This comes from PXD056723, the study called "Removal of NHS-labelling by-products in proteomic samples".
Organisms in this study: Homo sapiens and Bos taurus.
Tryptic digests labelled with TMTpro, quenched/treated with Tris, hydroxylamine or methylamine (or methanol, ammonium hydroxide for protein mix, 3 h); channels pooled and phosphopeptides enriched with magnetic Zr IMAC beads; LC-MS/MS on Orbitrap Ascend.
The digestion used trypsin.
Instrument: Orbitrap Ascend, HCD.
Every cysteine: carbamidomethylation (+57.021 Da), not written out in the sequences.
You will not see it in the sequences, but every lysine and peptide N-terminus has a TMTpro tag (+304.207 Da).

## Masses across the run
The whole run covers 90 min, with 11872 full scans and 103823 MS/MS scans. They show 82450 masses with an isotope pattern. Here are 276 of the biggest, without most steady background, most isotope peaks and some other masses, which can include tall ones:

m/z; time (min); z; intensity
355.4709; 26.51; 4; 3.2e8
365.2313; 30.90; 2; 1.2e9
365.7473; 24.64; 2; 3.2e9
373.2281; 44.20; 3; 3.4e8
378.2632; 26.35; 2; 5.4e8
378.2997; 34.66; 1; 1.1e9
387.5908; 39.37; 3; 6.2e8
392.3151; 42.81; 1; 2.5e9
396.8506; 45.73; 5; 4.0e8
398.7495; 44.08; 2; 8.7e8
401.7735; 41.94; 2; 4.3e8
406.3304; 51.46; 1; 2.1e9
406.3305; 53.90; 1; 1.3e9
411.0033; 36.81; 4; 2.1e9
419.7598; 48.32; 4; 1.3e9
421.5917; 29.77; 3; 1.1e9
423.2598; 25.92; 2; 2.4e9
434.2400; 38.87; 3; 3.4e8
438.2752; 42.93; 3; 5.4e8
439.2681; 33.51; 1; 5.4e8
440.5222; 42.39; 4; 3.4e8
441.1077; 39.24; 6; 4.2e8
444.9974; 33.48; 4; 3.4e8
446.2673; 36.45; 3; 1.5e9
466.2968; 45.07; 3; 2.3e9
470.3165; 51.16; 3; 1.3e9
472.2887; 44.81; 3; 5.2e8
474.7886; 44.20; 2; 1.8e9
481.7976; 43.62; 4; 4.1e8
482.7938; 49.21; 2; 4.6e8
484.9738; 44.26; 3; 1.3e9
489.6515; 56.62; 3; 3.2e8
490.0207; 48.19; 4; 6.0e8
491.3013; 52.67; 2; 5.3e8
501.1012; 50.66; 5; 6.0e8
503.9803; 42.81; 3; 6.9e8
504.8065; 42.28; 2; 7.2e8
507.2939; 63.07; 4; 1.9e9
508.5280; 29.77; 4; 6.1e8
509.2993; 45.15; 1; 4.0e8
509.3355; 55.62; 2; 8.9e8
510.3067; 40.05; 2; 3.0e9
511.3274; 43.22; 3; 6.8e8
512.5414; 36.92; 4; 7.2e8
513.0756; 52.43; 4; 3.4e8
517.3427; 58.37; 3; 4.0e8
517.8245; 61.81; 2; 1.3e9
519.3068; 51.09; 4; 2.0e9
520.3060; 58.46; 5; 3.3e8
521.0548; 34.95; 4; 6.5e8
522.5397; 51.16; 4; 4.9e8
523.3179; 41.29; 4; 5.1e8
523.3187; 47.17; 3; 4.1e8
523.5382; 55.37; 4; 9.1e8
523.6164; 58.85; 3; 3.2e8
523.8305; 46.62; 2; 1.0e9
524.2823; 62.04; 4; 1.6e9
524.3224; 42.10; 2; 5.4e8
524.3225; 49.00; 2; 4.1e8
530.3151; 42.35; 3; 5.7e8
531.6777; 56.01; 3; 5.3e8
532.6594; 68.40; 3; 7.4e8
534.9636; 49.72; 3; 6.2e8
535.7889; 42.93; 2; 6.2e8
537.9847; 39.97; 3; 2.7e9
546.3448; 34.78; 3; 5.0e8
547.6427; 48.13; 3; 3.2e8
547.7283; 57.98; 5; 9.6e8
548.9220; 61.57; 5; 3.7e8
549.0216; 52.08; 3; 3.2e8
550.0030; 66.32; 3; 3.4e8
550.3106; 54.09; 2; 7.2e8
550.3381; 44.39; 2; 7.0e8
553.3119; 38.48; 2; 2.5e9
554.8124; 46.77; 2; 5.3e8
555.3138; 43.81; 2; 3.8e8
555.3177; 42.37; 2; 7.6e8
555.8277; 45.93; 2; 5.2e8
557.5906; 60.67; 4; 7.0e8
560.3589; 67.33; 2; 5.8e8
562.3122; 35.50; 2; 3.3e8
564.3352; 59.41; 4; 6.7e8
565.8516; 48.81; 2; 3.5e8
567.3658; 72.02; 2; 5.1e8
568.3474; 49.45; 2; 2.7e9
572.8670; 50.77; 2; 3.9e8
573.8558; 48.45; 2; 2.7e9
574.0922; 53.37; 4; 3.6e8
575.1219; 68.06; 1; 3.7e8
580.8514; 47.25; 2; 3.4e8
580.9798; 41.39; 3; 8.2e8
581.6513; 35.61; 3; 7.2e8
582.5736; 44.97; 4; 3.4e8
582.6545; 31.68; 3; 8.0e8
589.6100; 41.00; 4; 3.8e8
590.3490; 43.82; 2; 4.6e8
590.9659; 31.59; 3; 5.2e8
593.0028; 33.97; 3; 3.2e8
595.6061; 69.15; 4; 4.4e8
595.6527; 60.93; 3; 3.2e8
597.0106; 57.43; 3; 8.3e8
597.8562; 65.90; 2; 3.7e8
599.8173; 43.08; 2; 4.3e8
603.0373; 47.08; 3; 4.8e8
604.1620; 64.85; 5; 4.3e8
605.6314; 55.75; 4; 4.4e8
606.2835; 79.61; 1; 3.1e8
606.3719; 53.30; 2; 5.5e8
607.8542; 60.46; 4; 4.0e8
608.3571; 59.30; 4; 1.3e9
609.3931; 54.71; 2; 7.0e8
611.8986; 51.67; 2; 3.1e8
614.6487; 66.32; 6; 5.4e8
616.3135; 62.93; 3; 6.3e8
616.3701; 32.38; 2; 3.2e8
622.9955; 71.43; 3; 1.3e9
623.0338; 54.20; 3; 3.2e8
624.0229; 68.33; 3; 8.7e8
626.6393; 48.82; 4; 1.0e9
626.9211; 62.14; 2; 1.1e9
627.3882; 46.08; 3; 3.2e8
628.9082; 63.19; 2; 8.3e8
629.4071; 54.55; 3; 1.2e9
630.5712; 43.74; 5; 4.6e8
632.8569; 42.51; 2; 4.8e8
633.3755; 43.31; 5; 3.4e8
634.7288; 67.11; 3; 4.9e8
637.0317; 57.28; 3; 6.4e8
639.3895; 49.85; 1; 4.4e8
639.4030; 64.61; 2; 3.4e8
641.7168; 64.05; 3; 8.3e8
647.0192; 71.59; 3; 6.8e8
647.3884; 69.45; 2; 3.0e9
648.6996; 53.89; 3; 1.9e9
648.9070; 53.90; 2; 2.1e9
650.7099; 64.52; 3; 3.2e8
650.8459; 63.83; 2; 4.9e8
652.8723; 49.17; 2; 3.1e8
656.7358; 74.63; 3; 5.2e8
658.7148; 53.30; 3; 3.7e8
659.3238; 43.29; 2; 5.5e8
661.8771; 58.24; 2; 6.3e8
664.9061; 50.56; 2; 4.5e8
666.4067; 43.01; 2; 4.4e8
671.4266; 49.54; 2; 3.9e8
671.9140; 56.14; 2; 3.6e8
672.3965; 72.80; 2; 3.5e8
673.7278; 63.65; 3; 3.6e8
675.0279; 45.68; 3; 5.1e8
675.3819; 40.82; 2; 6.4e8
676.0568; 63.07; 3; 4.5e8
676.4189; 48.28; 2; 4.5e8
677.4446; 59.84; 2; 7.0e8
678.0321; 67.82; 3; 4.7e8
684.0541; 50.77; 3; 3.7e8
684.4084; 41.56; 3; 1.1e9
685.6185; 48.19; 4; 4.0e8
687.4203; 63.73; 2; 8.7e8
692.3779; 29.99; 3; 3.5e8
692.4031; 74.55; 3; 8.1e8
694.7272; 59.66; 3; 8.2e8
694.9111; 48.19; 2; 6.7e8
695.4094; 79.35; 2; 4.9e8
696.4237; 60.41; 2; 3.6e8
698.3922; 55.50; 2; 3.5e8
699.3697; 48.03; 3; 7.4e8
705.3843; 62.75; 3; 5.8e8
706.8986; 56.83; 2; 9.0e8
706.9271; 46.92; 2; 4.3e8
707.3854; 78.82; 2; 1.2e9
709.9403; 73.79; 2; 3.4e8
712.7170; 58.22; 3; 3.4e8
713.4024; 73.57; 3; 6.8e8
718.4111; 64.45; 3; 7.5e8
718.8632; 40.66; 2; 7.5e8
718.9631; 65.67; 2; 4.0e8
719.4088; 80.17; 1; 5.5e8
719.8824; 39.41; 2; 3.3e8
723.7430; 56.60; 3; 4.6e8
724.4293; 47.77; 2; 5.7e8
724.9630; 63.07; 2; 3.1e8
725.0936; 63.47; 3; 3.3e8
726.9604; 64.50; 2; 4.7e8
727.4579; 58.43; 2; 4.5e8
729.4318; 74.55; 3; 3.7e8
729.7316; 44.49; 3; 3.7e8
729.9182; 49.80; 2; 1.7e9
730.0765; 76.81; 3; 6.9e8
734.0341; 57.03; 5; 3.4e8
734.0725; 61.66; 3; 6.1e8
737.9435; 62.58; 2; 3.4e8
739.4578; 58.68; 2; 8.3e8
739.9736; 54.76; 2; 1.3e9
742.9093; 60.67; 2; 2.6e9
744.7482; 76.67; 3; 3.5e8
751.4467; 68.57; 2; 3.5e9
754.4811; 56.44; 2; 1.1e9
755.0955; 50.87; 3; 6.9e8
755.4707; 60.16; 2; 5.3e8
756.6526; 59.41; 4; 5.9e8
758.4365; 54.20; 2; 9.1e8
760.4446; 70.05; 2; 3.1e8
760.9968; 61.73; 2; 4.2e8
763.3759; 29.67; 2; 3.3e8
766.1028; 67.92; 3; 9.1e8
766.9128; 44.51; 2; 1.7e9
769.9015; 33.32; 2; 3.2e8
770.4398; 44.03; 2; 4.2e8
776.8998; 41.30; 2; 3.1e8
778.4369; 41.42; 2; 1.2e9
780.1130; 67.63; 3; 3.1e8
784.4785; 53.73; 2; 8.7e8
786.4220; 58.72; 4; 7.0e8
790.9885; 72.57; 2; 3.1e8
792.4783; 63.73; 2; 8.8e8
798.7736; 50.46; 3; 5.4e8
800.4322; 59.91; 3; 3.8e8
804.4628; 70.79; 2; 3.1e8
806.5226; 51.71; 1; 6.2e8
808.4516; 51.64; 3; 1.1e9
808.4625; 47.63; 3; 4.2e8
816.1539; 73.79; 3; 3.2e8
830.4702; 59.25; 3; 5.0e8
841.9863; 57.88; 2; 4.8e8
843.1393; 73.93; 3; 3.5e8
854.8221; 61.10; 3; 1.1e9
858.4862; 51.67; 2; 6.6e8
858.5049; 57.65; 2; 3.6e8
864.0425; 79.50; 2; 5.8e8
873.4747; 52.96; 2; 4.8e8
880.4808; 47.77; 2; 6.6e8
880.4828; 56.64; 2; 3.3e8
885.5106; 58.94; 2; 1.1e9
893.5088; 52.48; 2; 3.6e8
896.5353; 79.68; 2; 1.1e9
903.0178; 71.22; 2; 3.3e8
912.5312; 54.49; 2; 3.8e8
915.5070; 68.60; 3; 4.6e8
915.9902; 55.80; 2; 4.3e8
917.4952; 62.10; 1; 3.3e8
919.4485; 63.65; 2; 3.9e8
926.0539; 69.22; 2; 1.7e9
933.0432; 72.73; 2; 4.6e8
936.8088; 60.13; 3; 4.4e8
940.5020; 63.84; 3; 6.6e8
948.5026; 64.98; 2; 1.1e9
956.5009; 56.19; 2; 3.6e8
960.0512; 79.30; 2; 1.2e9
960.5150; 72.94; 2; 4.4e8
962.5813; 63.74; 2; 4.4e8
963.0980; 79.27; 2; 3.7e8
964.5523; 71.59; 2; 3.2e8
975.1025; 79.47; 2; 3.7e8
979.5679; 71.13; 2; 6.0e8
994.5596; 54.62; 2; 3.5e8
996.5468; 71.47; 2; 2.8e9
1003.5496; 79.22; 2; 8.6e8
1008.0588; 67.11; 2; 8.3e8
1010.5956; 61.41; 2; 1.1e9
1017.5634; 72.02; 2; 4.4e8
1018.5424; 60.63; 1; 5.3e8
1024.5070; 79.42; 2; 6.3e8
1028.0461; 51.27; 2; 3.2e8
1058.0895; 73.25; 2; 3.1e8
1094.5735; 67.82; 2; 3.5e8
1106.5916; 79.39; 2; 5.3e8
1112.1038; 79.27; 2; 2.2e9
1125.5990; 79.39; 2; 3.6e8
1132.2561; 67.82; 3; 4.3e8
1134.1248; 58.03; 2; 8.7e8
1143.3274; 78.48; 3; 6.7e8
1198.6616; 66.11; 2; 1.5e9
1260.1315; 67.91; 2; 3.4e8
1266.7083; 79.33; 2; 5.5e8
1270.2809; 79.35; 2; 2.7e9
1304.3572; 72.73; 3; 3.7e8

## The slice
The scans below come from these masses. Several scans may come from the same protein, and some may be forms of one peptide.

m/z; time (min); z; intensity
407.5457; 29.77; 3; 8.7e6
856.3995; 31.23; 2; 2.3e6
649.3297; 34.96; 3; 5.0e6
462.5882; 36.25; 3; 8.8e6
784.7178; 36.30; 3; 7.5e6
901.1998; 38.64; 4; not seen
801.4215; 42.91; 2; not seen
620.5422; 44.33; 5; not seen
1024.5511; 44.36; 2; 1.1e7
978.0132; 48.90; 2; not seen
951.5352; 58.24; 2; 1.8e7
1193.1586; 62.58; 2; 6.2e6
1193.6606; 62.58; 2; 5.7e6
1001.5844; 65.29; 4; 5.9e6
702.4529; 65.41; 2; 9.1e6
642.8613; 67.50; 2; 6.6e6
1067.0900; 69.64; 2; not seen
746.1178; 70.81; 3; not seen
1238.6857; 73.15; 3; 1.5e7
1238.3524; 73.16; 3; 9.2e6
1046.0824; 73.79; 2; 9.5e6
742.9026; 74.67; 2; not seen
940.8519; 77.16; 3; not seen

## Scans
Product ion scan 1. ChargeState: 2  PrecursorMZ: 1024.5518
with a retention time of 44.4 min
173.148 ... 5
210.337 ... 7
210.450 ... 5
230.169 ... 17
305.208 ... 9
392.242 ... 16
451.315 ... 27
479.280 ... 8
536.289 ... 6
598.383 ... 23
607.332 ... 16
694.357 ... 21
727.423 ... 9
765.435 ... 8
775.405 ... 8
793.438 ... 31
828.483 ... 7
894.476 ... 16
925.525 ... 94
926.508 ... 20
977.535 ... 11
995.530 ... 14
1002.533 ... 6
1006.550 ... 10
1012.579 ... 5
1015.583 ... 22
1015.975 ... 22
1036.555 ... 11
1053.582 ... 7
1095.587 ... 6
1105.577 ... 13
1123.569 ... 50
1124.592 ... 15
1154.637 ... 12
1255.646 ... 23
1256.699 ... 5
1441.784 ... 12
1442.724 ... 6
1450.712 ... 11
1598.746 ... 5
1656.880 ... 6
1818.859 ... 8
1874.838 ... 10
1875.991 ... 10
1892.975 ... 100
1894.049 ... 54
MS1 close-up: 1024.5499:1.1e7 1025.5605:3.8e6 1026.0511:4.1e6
Likeliest peptide: SSGASVTTQPTEFK (prob. 0.99)
Source protein: Polymerase delta-interacting protein 3 (POLDIP3, Q9BY77)
Peaks accounted for: 925.53 = y5, 1123.57 = b9, 793.44 = b6, 451.32 = y1, 598.38 = y2, 694.36 = b5, 607.33 = b4, 894.48 = b7, 392.24 = b1, 995.53 = b8, 1105.58 = b9-18, 1154.64 = y7, 1441.78 = y10, 1036.56 = y6-17, 977.54 = b8-18, 1450.71 = b12, 727.42 = y3, 479.28 = b2, 765.44 = a6, 1053.58 = y6, 828.48 = y4, 1095.59 = a9, 536.29 = b3, 1656.88 = y13

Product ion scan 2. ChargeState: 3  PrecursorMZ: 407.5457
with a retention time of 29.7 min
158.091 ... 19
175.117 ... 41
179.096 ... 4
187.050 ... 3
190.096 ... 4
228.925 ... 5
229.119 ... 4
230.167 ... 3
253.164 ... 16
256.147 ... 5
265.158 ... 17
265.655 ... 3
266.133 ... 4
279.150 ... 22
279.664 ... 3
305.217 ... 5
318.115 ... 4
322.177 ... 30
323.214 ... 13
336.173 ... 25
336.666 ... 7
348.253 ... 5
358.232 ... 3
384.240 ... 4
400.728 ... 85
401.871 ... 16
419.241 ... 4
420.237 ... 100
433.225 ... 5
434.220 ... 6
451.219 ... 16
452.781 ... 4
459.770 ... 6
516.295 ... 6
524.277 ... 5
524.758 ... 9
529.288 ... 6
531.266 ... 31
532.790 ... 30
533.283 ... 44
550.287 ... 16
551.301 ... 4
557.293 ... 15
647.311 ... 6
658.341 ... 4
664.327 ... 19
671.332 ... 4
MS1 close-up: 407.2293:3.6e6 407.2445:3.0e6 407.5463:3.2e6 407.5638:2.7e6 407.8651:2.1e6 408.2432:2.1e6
Likeliest peptide: none found

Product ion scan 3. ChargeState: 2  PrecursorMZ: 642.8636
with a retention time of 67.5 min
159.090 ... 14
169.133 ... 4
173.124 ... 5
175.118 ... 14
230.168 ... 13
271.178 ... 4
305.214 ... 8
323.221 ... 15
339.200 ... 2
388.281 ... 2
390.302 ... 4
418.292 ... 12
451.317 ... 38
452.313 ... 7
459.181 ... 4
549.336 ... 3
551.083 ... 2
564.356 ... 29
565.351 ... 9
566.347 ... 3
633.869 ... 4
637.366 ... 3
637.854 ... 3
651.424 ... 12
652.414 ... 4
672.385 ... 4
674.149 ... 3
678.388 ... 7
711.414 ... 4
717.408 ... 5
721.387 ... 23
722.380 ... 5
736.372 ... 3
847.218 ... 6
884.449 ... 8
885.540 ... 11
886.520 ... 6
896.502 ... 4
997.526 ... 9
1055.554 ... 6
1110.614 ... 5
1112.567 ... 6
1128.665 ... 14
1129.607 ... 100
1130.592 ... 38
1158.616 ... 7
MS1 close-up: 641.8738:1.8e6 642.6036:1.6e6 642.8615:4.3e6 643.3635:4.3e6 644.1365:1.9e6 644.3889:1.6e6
Likeliest peptide: LMGDYLLR (prob. 0.99)
Source protein: Protein ZNRD2 (ZNRD2, O60232)
Peaks accounted for: 564.36 = y4, 721.39 = b4, 175.12 = y1, 418.29 = b1, 997.53 = b6, 305.21 = cleaved tag, 884.45 = b5, 1110.61 = b7, 633.87 = p-18^2, 390.30 = a1, 271.18 = y2-17, 549.34 = b2

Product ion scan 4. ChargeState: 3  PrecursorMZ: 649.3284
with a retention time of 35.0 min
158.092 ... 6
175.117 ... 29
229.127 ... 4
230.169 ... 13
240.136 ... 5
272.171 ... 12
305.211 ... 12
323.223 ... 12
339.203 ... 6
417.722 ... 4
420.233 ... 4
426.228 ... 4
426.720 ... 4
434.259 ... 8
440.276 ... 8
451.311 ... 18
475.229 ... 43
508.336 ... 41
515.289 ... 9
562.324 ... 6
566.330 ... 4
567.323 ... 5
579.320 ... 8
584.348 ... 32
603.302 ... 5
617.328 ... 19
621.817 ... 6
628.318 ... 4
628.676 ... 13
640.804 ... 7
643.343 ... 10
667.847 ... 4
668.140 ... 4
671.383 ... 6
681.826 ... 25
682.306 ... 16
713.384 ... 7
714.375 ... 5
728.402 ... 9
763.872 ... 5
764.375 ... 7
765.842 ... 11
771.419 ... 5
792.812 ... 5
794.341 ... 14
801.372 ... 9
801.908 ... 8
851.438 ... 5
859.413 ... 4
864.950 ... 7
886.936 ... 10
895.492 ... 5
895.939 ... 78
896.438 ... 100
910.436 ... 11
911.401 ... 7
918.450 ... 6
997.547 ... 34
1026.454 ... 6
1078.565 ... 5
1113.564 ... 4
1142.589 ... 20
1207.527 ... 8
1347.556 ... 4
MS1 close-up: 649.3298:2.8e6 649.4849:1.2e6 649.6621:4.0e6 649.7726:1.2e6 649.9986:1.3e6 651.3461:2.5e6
Likeliest peptide: DREEDGGGLEPAAVAR (prob. 0.90)
Source protein: Ribosomal RNA processing protein 36 homolog (RRP36, Q96EU6)
Peaks accounted for: 475.23 = b5^2, 997.55 = y11, 584.35 = y6, 175.12 = y1, 681.83 = b10^2, 305.21 = cleaved tag, 643.34 = p-18^3, 801.37 = b13^2, 764.38 = y15^2+i, 713.38 = y7, 158.09 = y1-17, 339.20 = PAAV internal, 763.87 = y15^2, 567.32 = y6-17, 420.23 = b1, 417.72 = b4^2, 229.13 = y2-17

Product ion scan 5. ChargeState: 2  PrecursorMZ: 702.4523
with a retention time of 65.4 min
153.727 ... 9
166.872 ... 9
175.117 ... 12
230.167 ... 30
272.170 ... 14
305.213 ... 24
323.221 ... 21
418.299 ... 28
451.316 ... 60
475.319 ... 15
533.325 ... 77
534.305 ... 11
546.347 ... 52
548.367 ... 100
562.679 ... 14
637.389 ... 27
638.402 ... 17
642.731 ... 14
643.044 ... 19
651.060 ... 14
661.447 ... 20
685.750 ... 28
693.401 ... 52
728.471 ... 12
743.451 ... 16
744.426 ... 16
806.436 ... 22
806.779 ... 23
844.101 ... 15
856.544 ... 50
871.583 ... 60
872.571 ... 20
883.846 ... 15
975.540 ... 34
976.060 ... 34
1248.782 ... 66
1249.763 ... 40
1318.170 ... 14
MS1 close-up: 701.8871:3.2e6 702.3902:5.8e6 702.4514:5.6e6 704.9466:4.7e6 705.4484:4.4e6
Likeliest peptide: IDPLLPK (prob. 0.99)
Source protein: Large ribosomal subunit protein uL1m (MRPL1, Q9BYD6)
Peaks accounted for: 548.37 = y2, 533.33 = b2, 451.32 = y1, 871.58 = y5, 856.54 = b5, 418.30 = b1, 305.21 = cleaved tag, 661.45 = y3, 743.45 = b4

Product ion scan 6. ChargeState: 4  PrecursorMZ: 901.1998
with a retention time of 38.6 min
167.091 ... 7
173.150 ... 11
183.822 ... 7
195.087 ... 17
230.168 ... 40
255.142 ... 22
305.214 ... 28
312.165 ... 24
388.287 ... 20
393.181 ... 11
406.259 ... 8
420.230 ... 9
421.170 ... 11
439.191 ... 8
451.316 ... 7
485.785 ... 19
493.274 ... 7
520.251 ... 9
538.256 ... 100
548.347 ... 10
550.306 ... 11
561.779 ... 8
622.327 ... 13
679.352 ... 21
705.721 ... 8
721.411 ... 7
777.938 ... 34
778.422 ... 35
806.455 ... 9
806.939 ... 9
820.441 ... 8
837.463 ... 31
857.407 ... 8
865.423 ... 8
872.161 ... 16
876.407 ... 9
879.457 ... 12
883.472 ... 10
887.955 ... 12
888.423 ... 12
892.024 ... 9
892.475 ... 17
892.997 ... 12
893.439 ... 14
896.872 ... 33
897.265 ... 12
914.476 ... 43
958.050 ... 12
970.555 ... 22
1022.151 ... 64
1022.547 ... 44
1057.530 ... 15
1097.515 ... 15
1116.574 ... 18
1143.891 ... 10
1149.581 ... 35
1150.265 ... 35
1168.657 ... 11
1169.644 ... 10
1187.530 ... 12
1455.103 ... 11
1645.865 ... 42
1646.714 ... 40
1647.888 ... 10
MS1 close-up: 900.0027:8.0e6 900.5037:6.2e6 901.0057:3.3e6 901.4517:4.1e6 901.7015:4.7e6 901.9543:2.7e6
Likeliest peptide: TSEGVTNEKGTDSQAMEEEKPEGHV (prob. 0.99)
Source protein: Peptidyl-prolyl cis-trans isomerase FKBP5 (FKBP5, Q13451)
Peaks accounted for: 538.26 = y5, 914.48 = b12^2, 778.42 = b5, 777.94 = b9^2, 305.21 = cleaved tag, 312.17 = y3, 255.14 = y2, 970.56 = y6, 679.35 = b4, 485.79 = y6^2, 1116.57 = b23^3, 1057.53 = b15^2, 622.33 = b3, 879.46 = b6, 550.31 = y7^2, 520.25 = y5-18, 806.46 = b10^2, 406.26 = b1

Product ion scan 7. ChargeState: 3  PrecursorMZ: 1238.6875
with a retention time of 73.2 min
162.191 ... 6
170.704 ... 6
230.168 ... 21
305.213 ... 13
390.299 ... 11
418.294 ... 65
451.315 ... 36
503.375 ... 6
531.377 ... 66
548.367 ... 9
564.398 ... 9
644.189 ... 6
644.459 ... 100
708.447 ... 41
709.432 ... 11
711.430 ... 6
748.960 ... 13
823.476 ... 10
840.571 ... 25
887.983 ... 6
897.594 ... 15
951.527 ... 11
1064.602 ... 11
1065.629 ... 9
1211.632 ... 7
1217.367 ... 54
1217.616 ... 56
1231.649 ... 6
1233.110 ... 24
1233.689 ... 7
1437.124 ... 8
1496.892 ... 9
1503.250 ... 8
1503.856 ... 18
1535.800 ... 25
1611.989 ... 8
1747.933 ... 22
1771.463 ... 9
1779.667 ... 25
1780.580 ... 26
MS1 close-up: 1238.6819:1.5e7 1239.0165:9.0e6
Likeliest peptide: LILPVGPAGGNQM[Oxidation]LEQYDKLQDGSIK isolated at M+1 (prob. 0.85); or none of these (prob. 0.15)
Source protein: Protein-L-isoaspartate(D-aspartate) O-methyltransferase (PCMT1, P22061)
Peaks accounted for: 644.46 = b3, 531.38 = b2, 418.29 = b1, 708.45 = y4, 451.32 = y1, 840.57 = b5, 897.59 = b6, 748.96 = y8^2, 305.21 = cleaved tag, 390.30 = a1, 951.53 = y6, 823.48 = y5, 564.40 = y2

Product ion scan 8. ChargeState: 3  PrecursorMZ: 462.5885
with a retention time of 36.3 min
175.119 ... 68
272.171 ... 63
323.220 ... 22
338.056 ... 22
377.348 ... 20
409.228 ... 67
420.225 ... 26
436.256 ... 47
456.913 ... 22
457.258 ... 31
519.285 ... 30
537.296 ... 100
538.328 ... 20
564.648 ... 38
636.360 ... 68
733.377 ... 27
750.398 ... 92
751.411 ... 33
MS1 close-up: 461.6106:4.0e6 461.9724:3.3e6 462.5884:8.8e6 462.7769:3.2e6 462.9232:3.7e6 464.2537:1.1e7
Likeliest peptide: MTVNNLHPR (prob. 0.99)
Source protein: Polymerase delta-interacting protein 3 (POLDIP3, Q9BY77)
Peaks accounted for: 537.30 = b2, 750.40 = y6, 636.36 = b3, 175.12 = y1, 409.23 = y3, 272.17 = y2, 436.26 = b1, 519.29 = b2-18, 733.38 = b4-17, 456.91 = p-17^3

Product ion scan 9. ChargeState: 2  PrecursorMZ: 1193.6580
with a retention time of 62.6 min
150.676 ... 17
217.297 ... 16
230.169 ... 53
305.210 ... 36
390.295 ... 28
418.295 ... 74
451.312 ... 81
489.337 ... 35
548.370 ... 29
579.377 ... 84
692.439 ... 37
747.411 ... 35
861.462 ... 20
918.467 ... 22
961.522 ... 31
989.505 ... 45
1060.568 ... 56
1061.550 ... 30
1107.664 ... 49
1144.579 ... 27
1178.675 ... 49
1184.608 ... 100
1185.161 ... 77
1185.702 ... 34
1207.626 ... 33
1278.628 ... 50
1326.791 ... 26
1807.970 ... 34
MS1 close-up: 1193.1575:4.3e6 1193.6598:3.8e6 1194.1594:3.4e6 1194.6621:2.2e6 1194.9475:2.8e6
Likeliest peptide: IAEENGAAFAGGTSLIQK isolated at M+1 (prob. 0.99)
Source protein: Large ribosomal subunit protein uL1m (MRPL1, Q9BYD6)
Peaks accounted for: 579.38 = y2, 451.31 = y1, 418.30 = b1, 1060.57 = b8, 1107.66 = y8, 989.51 = b7, 747.41 = b4, 489.34 = b2, 1207.63 = b9, 961.52 = a7, 861.46 = b5

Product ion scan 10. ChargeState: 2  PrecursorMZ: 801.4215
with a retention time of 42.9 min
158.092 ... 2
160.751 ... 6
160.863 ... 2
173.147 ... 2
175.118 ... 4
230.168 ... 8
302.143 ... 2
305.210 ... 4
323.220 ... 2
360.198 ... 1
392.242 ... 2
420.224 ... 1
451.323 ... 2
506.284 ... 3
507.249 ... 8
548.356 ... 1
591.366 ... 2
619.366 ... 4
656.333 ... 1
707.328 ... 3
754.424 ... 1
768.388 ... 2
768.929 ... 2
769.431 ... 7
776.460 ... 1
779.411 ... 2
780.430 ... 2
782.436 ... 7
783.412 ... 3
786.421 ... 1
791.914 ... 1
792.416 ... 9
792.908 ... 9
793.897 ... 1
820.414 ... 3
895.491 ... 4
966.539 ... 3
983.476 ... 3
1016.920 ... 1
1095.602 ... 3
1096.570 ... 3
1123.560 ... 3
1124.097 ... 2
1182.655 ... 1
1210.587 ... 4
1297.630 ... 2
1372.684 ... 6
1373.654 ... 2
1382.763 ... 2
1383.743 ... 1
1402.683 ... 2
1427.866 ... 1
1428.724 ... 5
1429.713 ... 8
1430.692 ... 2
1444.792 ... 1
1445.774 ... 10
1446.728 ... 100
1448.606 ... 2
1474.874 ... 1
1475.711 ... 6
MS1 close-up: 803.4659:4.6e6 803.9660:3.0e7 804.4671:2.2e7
Likeliest peptide: SNLYIAESTSGR (prob. 0.99)
Source protein: Large ribosomal subunit protein uL22m (MRPL22, Q9NWU5)
Peaks accounted for: 792.42 = p-18^2, 792.91 = p-17^2, 507.25 = y5, 782.44 = b4, 175.12 = y1, 619.37 = b3, 1210.59 = y11, 983.48 = y9, 1095.60 = b7, 1096.57 = y10, 506.28 = b2, 966.54 = b6, 707.33 = y7, 820.41 = y8, 392.24 = b1, 591.37 = a3, 302.14 = y3-17, 158.09 = y1-17, 1182.66 = b8, 420.22 = y4

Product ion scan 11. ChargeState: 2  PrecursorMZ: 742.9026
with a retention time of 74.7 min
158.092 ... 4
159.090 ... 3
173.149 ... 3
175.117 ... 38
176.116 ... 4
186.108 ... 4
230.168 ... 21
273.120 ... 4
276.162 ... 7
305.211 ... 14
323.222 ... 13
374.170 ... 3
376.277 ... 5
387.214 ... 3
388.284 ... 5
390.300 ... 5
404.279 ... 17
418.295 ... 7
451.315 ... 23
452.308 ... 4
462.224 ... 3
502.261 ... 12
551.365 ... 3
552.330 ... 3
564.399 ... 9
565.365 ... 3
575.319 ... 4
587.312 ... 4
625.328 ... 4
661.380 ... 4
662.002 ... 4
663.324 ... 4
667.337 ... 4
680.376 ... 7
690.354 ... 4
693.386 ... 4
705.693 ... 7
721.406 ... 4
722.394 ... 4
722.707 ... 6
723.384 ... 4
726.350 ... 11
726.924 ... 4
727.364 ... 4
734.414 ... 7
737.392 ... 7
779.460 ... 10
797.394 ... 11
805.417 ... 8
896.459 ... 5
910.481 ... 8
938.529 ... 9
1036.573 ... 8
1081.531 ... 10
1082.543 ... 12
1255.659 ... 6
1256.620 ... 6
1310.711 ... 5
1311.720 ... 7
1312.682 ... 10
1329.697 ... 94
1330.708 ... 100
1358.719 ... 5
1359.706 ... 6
Likeliest peptide: VFEVMLATDR (prob. 0.99)
Source protein: Protein-L-isoaspartate(D-aspartate) O-methyltransferase (PCMT1, P22061)
Peaks accounted for: 175.12 = y1, 404.28 = b1, 305.21 = cleaved tag, 1082.54 = y9+i, 1081.53 = y9, 779.46 = b4, 910.48 = b5, 805.42 = y7, 1311.72 = b9+i, 1310.71 = b9, 158.09 = y1-17, 273.12 = y2-17, 575.32 = y5, 462.22 = y4, 374.17 = y3-17

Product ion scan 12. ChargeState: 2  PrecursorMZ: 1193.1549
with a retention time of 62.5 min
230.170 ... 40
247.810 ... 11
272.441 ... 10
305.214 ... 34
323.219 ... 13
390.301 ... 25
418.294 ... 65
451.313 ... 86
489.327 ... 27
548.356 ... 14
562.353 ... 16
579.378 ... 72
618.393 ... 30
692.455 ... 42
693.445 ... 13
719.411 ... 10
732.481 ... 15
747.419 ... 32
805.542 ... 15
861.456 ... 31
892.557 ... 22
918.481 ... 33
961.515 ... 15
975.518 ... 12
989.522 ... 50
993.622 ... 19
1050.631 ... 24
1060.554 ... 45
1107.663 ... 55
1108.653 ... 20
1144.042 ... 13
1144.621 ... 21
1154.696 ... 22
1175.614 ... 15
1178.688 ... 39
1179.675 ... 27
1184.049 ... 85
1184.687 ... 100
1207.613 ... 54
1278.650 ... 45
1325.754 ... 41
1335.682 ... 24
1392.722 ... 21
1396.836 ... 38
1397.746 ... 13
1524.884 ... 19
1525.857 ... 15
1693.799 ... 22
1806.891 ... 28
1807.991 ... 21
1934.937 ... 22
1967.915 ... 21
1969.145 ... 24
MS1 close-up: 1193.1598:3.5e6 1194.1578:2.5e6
Likeliest peptide: IAEENGAAFAGGTSLIQK (prob. 0.99)
Source protein: Large ribosomal subunit protein uL1m (MRPL1, Q9BYD6)
Peaks accounted for: 451.31 = y1, 579.38 = y2, 418.29 = b1, 1107.66 = y8, 1207.61 = b9, 989.52 = b7, 1278.65 = b10, 1060.55 = b8, 692.46 = y3, 1325.75 = y10, 1178.69 = y9, 1396.84 = y11, 305.21 = cleaved tag, 918.48 = b6, 747.42 = b4, 861.46 = b5, 489.33 = b2, 390.30 = a1, 1050.63 = y7, 1335.68 = b11, 892.56 = y5, 1392.72 = b12, 1524.88 = y13, 993.62 = y6, 562.35 = y2-17, 805.54 = y4, 975.52 = y17-18^2

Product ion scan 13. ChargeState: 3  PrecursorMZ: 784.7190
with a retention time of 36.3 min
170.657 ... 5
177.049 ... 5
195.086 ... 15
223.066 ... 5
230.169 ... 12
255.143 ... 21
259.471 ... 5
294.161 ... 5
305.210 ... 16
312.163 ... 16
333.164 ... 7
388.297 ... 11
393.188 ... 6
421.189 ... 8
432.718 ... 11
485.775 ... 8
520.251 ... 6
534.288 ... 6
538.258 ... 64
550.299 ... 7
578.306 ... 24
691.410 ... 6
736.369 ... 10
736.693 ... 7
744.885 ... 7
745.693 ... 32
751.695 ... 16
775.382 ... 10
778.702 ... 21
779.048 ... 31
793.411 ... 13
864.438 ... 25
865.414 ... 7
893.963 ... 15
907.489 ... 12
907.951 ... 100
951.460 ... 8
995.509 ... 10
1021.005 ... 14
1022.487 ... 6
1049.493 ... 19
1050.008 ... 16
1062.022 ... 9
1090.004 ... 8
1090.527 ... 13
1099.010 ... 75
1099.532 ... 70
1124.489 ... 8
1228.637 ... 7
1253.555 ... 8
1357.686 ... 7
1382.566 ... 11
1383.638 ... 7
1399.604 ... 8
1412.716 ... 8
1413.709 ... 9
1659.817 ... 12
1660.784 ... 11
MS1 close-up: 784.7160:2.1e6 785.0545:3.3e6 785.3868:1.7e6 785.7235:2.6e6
Against scan 6, the neutral mass is about 1249.63 Da lighter. Recurring here: scan 6's y2, y3, y5, y6^2 and y7^2.
Likeliest peptide: GTDSQAMEEEKPEGHV (prob. 0.99)
Source protein: Peptidyl-prolyl cis-trans isomerase FKBP5 (FKBP5, Q13451)
Peaks accounted for: 907.95 = b11^2, 538.26 = y5, 779.05 = p-17^3, 864.44 = b6, 578.31 = b3, 778.70 = p-18^3, 255.14 = y2, 1049.49 = b14^2, 305.21 = cleaved tag, 312.16 = y3, 1021.01 = b13^2, 793.41 = b5, 775.38 = b5-18, 485.78 = y6^2, 1253.56 = b9, 1228.64 = y8, 550.30 = y7^2, 1357.69 = y9, 520.25 = y5-18

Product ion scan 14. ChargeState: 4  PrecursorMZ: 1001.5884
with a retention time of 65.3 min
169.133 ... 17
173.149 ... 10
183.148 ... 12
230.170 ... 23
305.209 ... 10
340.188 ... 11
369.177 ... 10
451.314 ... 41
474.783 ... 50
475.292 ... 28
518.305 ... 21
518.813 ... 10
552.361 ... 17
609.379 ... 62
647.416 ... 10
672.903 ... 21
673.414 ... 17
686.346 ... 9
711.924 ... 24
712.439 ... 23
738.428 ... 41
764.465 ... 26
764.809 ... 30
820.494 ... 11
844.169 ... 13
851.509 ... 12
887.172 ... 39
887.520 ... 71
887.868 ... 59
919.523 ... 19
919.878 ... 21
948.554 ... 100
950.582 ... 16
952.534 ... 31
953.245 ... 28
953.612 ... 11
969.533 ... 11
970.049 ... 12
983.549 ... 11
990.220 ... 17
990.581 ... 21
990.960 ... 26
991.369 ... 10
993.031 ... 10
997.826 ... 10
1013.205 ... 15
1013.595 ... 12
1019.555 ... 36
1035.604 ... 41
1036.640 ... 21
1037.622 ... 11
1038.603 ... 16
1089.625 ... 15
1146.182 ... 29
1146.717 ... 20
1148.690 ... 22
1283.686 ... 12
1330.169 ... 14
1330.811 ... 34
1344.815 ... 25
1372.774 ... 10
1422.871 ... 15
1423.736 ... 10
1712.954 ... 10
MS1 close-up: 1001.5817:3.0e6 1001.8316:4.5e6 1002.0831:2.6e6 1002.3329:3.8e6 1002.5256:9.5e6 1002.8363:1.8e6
Likeliest peptide: TLVNKEEPPKELPAAEPVLSPLEGTK (prob. 0.99)
Source protein: Polymerase delta-interacting protein 3 (POLDIP3, Q9BY77)
Peaks accounted for: 948.55 = y6, 609.38 = y3, 474.78 = y6^2, 451.31 = y1, 1035.60 = y7, 738.43 = y4, 887.17 = b16^3, 1146.18 = b12^2, 764.47 = b12^3, 1344.82 = y10, 711.92 = b7^2, 1148.69 = y8, 518.31 = y7^2, 672.90 = y10^2, 919.52 = b17^3, 552.36 = y2, 1422.87 = b7, 1089.63 = b11^2, 844.17 = b15^3, 851.51 = y5, 820.49 = b14^3, 969.53 = y16-17^2, 340.19 = ELP internal, 369.18 = PAAE internal, 647.42 = b6^2, 1712.95 = y14

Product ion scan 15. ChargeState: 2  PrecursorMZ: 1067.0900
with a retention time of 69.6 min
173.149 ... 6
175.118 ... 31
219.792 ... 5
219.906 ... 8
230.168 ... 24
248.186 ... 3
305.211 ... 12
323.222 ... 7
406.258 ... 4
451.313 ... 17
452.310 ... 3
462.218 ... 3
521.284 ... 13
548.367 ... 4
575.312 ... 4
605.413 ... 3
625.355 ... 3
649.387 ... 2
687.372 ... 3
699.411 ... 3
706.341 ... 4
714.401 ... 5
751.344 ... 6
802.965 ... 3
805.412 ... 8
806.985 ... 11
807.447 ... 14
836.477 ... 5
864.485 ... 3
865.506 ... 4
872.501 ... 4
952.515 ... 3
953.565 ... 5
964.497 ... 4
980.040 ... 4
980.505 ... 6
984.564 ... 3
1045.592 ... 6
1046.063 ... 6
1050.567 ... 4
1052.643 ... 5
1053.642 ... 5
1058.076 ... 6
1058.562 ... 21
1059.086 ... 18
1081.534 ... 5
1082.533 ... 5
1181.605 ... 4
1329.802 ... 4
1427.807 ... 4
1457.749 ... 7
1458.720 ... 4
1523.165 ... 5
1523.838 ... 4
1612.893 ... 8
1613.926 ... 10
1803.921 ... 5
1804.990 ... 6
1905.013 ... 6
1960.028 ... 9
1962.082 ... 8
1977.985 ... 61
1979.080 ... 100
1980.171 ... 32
Relative to scan 11, the neutral mass is about 648.37 Da heavier. Recurring here: scan 11's y1, y5, y7 and y9. Moved by the same mass: that scan's b1 to 1052.64 (b4 here), b4 to 1427.81 (b7 here).
Likeliest peptide: TDKVFEVMLATDR (prob. 0.99)
Source protein: Protein-L-isoaspartate(D-aspartate) O-methyltransferase (PCMT1, P22061)
Peaks accounted for: 175.12 = y1, 1058.56 = p-17^2, 521.28 = b2, 305.21 = cleaved tag, 805.41 = y7, 1612.89 = y11, 1058.08 = p-18^2, 1082.53 = y9+i, 953.57 = b3, 1053.64 = b4+i, 1052.64 = b4, 1081.53 = y9, 836.48 = b9^2, 706.34 = y6, 980.04 = b12^2, 1427.81 = b7, 406.26 = b1, 575.31 = y5

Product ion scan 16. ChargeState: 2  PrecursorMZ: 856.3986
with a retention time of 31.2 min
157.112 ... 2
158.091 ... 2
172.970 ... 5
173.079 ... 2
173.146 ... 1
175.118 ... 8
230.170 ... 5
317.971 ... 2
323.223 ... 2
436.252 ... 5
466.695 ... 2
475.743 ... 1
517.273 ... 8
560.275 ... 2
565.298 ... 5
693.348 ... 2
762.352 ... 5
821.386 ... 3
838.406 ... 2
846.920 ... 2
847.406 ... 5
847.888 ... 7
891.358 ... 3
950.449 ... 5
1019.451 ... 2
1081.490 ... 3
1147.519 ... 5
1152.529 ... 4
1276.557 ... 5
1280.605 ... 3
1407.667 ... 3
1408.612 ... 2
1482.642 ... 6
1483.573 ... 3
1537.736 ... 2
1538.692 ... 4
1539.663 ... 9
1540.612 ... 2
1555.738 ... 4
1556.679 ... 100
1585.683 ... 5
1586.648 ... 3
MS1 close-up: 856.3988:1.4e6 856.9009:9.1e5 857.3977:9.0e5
Likeliest peptide: MEQQEMAQQER (prob. 0.99)
Source protein: Ribosomal RNA processing protein 36 homolog (RRP36, Q96EU6)
Peaks accounted for: 175.12 = y1, 847.89 = p-17^2, 762.35 = y6, 950.45 = b5, 1276.56 = y10, 565.30 = b2, 436.25 = b1, 1147.52 = y9, 1152.53 = b7, 1081.49 = b6, 1019.45 = y8, 158.09 = y1-17, 560.28 = y4, 693.35 = b3

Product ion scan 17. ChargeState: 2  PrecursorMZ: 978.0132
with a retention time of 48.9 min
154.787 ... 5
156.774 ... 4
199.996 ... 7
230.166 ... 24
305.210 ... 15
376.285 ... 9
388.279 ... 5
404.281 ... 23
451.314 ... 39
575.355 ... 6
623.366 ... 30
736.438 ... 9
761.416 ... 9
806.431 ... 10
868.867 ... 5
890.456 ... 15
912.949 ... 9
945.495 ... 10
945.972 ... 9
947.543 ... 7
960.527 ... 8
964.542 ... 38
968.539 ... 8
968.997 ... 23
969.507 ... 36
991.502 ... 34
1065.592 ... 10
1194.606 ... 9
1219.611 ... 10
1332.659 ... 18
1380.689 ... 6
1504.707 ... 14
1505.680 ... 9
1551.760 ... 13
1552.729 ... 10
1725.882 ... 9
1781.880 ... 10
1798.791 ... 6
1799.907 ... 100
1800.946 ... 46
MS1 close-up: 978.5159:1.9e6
Likeliest peptide: VGNGEETPMIGDK (prob. 0.99)
Source protein: Peptidyl-prolyl cis-trans isomerase FKBP5 (FKBP5, Q13451)
Peaks accounted for: 451.31 = y1, 964.54 = y6, 969.51 = p-17^2, 991.50 = b7, 623.37 = y3, 404.28 = b1, 1332.66 = b10, 890.46 = b6, 1504.71 = b12, 1551.76 = y12, 1065.59 = y7, 1219.61 = b9, 736.44 = y4, 761.42 = b5, 376.29 = a1, 575.36 = b3, 1380.69 = y10

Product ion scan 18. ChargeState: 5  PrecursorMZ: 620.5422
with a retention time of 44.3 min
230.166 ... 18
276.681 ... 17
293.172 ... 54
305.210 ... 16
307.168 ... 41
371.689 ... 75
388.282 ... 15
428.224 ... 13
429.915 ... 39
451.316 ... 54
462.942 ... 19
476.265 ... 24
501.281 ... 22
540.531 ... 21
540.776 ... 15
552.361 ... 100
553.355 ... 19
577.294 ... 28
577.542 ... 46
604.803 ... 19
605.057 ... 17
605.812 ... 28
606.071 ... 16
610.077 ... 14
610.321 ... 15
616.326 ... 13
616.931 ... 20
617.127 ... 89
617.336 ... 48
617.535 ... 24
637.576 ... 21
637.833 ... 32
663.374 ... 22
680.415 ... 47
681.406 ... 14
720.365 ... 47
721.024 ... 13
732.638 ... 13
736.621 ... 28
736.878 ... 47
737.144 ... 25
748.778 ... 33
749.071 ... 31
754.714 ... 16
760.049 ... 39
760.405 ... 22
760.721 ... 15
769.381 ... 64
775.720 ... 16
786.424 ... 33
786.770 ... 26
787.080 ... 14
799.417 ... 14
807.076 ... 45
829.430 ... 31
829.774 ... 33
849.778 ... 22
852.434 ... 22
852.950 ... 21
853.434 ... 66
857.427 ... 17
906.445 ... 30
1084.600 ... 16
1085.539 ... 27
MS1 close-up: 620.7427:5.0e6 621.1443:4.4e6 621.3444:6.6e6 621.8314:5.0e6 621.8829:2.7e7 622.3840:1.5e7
Likeliest peptide: NGHEIKVDEERENFLQTK (prob. 0.90)
Source protein: Large ribosomal subunit protein uL1m (MRPL1, Q9BYD6)
Peaks accounted for: 552.36 = y2, 617.13 = p-17^5, 371.69 = b4^2, 451.32 = y1, 680.42 = y3, 720.37 = b13^3, 307.17 = b3^2, 429.92 = b6^3, 476.27 = b2, 849.78 = b16^3, 501.28 = b8^3, 616.93 = p-18^5, 462.94 = b7^3, 276.68 = y2^2, 305.21 = cleaved tag, 799.42 = y10^2, 428.22 = b5^2

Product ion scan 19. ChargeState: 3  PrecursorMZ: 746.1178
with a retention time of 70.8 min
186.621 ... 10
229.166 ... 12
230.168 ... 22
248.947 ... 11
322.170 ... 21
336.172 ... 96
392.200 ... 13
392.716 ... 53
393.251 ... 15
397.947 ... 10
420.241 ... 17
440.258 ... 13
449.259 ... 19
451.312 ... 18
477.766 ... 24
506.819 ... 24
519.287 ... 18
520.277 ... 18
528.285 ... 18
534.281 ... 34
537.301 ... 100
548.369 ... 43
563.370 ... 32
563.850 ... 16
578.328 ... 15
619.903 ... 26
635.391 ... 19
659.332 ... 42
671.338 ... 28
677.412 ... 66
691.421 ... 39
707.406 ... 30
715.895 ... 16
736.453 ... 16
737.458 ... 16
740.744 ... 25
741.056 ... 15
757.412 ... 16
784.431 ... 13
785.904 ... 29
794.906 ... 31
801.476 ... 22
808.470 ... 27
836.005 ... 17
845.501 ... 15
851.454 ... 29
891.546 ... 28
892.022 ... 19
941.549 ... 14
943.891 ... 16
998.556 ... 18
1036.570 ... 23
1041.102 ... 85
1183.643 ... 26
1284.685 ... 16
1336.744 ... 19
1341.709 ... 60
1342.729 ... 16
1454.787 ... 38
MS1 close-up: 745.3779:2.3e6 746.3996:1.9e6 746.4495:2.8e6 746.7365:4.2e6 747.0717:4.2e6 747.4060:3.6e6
Likeliest peptide: KFQILDFTSPK (prob. 0.99)
Source protein: Large ribosomal subunit protein uL1m (MRPL1, Q9BYD6)
Peaks accounted for: 677.41 = b6^2, 548.37 = y2, 563.37 = b4^2, 619.90 = b5^2, 506.82 = b3^2, 801.48 = b8^2, 635.39 = y3, 998.56 = y6, 451.31 = y1, 836.01 = b9-18^2, 736.45 = y4
Likely also present: DNHLLGTFDLTGIPPAPR (3+, m/z 746.74): 440.26 = y4, 534.28 = b2, 671.34 = b3, 1036.57 = y10, 1183.64 = y11, 1284.69 = y12, 1341.71 = y13, 1454.79 = y14

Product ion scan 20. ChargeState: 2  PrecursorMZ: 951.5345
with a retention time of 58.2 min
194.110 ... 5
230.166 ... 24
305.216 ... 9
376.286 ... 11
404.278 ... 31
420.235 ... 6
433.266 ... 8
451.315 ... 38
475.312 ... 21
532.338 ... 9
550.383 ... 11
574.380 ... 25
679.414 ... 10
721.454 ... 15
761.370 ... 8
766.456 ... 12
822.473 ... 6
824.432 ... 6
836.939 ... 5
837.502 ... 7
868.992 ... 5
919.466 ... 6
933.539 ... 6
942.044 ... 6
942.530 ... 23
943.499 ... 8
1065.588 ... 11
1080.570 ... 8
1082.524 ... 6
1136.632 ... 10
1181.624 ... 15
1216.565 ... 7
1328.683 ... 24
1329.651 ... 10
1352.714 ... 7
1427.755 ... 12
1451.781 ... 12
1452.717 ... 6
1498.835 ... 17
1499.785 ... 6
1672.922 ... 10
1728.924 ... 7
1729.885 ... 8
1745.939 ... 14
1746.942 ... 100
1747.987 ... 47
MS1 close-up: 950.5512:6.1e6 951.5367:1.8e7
Likeliest peptide: VAVFTENASEVK (prob. 0.99)
Source protein: Large ribosomal subunit protein uL1m (MRPL1, Q9BYD6)
Peaks accounted for: 451.32 = y1, 404.28 = b1, 574.38 = b3, 1328.68 = y9, 942.53 = p-18^2, 475.31 = b2, 1498.84 = y11, 721.45 = b4, 1181.62 = y8, 1427.76 = y10, 1451.78 = b11, 766.46 = y4, 1065.59 = b7, 550.38 = y2, 376.29 = a1, 1136.63 = b8, 679.41 = y3, 1080.57 = y7, 837.50 = y5, 1352.71 = b10, 933.54 = b6-18

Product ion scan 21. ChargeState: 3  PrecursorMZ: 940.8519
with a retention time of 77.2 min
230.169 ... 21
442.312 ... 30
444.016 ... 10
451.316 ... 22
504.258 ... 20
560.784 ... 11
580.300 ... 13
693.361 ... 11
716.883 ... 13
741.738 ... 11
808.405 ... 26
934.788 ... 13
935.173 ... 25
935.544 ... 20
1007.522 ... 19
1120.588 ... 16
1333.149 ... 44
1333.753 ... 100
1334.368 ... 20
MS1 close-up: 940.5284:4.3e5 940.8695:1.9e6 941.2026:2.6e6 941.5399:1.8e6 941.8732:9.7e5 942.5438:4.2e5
Likeliest peptide: GMSIDQALAQLEFNDKK (prob. 0.90)
Source protein: Large ribosomal subunit protein uL22m (MRPL22, Q9NWU5)
Peaks accounted for: 442.31 = y2^2, 808.41 = b5, 935.17 = p-17^3, 451.32 = y1, 1007.52 = b7, 1120.59 = b8, 580.30 = b3

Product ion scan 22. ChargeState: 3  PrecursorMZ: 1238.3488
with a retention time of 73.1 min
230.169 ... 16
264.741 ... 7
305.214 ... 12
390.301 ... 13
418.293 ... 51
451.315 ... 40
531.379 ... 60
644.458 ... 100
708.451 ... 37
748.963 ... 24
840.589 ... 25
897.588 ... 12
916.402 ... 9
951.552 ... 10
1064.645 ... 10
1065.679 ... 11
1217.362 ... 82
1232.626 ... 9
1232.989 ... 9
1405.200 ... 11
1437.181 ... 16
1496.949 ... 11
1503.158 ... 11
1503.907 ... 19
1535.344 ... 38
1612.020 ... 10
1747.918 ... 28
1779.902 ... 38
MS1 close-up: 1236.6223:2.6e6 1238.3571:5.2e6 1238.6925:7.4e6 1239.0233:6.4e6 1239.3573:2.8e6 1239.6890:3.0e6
Likeliest peptide: LILPVGPAGGNQM[Oxidation]LEQYDKLQDGSIK (prob. 0.90)
Source protein: Protein-L-isoaspartate(D-aspartate) O-methyltransferase (PCMT1, P22061)
Peaks accounted for: 644.46 = b3, 531.38 = b2, 418.29 = b1, 451.32 = y1, 708.45 = y4, 840.59 = b5, 748.96 = y8^2, 390.30 = a1, 897.59 = b6, 305.21 = cleaved tag, 1065.68 = b8, 1496.95 = y8, 1064.65 = y7, 951.55 = y6

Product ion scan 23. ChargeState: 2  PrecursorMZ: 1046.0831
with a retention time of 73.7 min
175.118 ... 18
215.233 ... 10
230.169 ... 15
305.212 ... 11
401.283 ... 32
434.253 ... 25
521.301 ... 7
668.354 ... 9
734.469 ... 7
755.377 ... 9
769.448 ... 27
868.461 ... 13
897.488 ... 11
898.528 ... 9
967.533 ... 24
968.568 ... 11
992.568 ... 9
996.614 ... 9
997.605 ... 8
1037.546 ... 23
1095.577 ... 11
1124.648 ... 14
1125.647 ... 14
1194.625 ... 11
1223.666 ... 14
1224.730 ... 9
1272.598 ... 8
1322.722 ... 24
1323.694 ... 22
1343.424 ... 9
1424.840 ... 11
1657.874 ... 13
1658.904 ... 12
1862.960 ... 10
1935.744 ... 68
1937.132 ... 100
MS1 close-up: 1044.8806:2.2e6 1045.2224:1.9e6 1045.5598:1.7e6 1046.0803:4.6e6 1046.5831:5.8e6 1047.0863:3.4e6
Likeliest peptide: ESFSLVQVQPGVDIIR (prob. 0.99)
Source protein: Large proline-rich protein BAG6 (BAG6, P46379)
Peaks accounted for: 401.28 = y3, 769.45 = y7, 434.25 = b1, 1322.72 = b9, 967.53 = b6, 175.12 = y1, 1125.65 = y10+i, 1124.65 = y10, 868.46 = b5, 1095.58 = b7, 305.21 = cleaved tag, 755.38 = b4, 668.35 = b3

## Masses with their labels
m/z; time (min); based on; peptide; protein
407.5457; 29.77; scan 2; unknown; -
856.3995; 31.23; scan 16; MEQQEMAQQER; RRP36
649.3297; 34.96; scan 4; DREEDGGGLEPAAVAR; RRP36
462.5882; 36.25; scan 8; MTVNNLHPR; POLDIP3
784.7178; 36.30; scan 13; GTDSQAMEEEKPEGHV; FKBP5
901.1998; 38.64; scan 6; TSEGVTNEKGTDSQAMEEEKPEGHV; FKBP5
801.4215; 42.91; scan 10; SNLYIAESTSGR; MRPL22
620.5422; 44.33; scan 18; NGHEIKVDEERENFLQTK; MRPL1
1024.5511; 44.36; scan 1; SSGASVTTQPTEFK; POLDIP3
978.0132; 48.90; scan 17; VGNGEETPMIGDK; FKBP5
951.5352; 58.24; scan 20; VAVFTENASEVK; MRPL1
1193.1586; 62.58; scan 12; IAEENGAAFAGGTSLIQK; MRPL1
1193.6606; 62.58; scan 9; IAEENGAAFAGGTSLIQK isolated at M+1; MRPL1
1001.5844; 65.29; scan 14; TLVNKEEPPKELPAAEPVLSPLEGTK; POLDIP3
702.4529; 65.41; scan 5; IDPLLPK; MRPL1
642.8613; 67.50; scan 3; LMGDYLLR; ZNRD2
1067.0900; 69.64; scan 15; TDKVFEVMLATDR; PCMT1
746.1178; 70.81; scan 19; KFQILDFTSPK; MRPL1
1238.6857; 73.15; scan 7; LILPVGPAGGNQM[Oxidation]LEQYDKLQDGSIK isolated at M+1; PCMT1
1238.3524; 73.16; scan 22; LILPVGPAGGNQM[Oxidation]LEQYDKLQDGSIK; PCMT1
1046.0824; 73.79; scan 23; ESFSLVQVQPGVDIIR; BAG6
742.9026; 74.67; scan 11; VFEVMLATDR; PCMT1
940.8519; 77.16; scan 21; GMSIDQALAQLEFNDKK; MRPL22

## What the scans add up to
- Scans 1, 8 and 14: 3 peptides of Polymerase delta-interacting protein 3 (POLDIP3, Q9BY77). These scans cover residues 256-290 and 405-418 of its 421 residues.
- Scans 4 and 16: 2 peptides of Ribosomal RNA processing protein 36 homolog (RRP36, Q96EU6). These scans cover residues 24-39 and 175-185 of its 259 residues.
- Scans 5, 9, 12, 18, 19 and 20: 5 peptides of Large ribosomal subunit protein uL1m (MRPL1, Q9BYD6). These scans cover residues 108-118, 157-186, 239-256 and 307-313 of its 325 residues.
- Scans 6, 13 and 17: 3 peptides of Peptidyl-prolyl cis-trans isomerase FKBP5 (FKBP5, Q13451). These scans cover residues 40-52 and 433-457 of its 457 residues.
- Scans 7, 11, 15 and 22: 3 peptides of Protein-L-isoaspartate(D-aspartate) O-methyltransferase (PCMT1, P22061). These scans cover residues 25-37 and 179-204 of its 227 residues.
- Scans 10 and 21: 2 peptides of Large ribosomal subunit protein uL22m (MRPL22, Q9NWU5). These scans cover residues 90-106 and 132-143 of its 206 residues.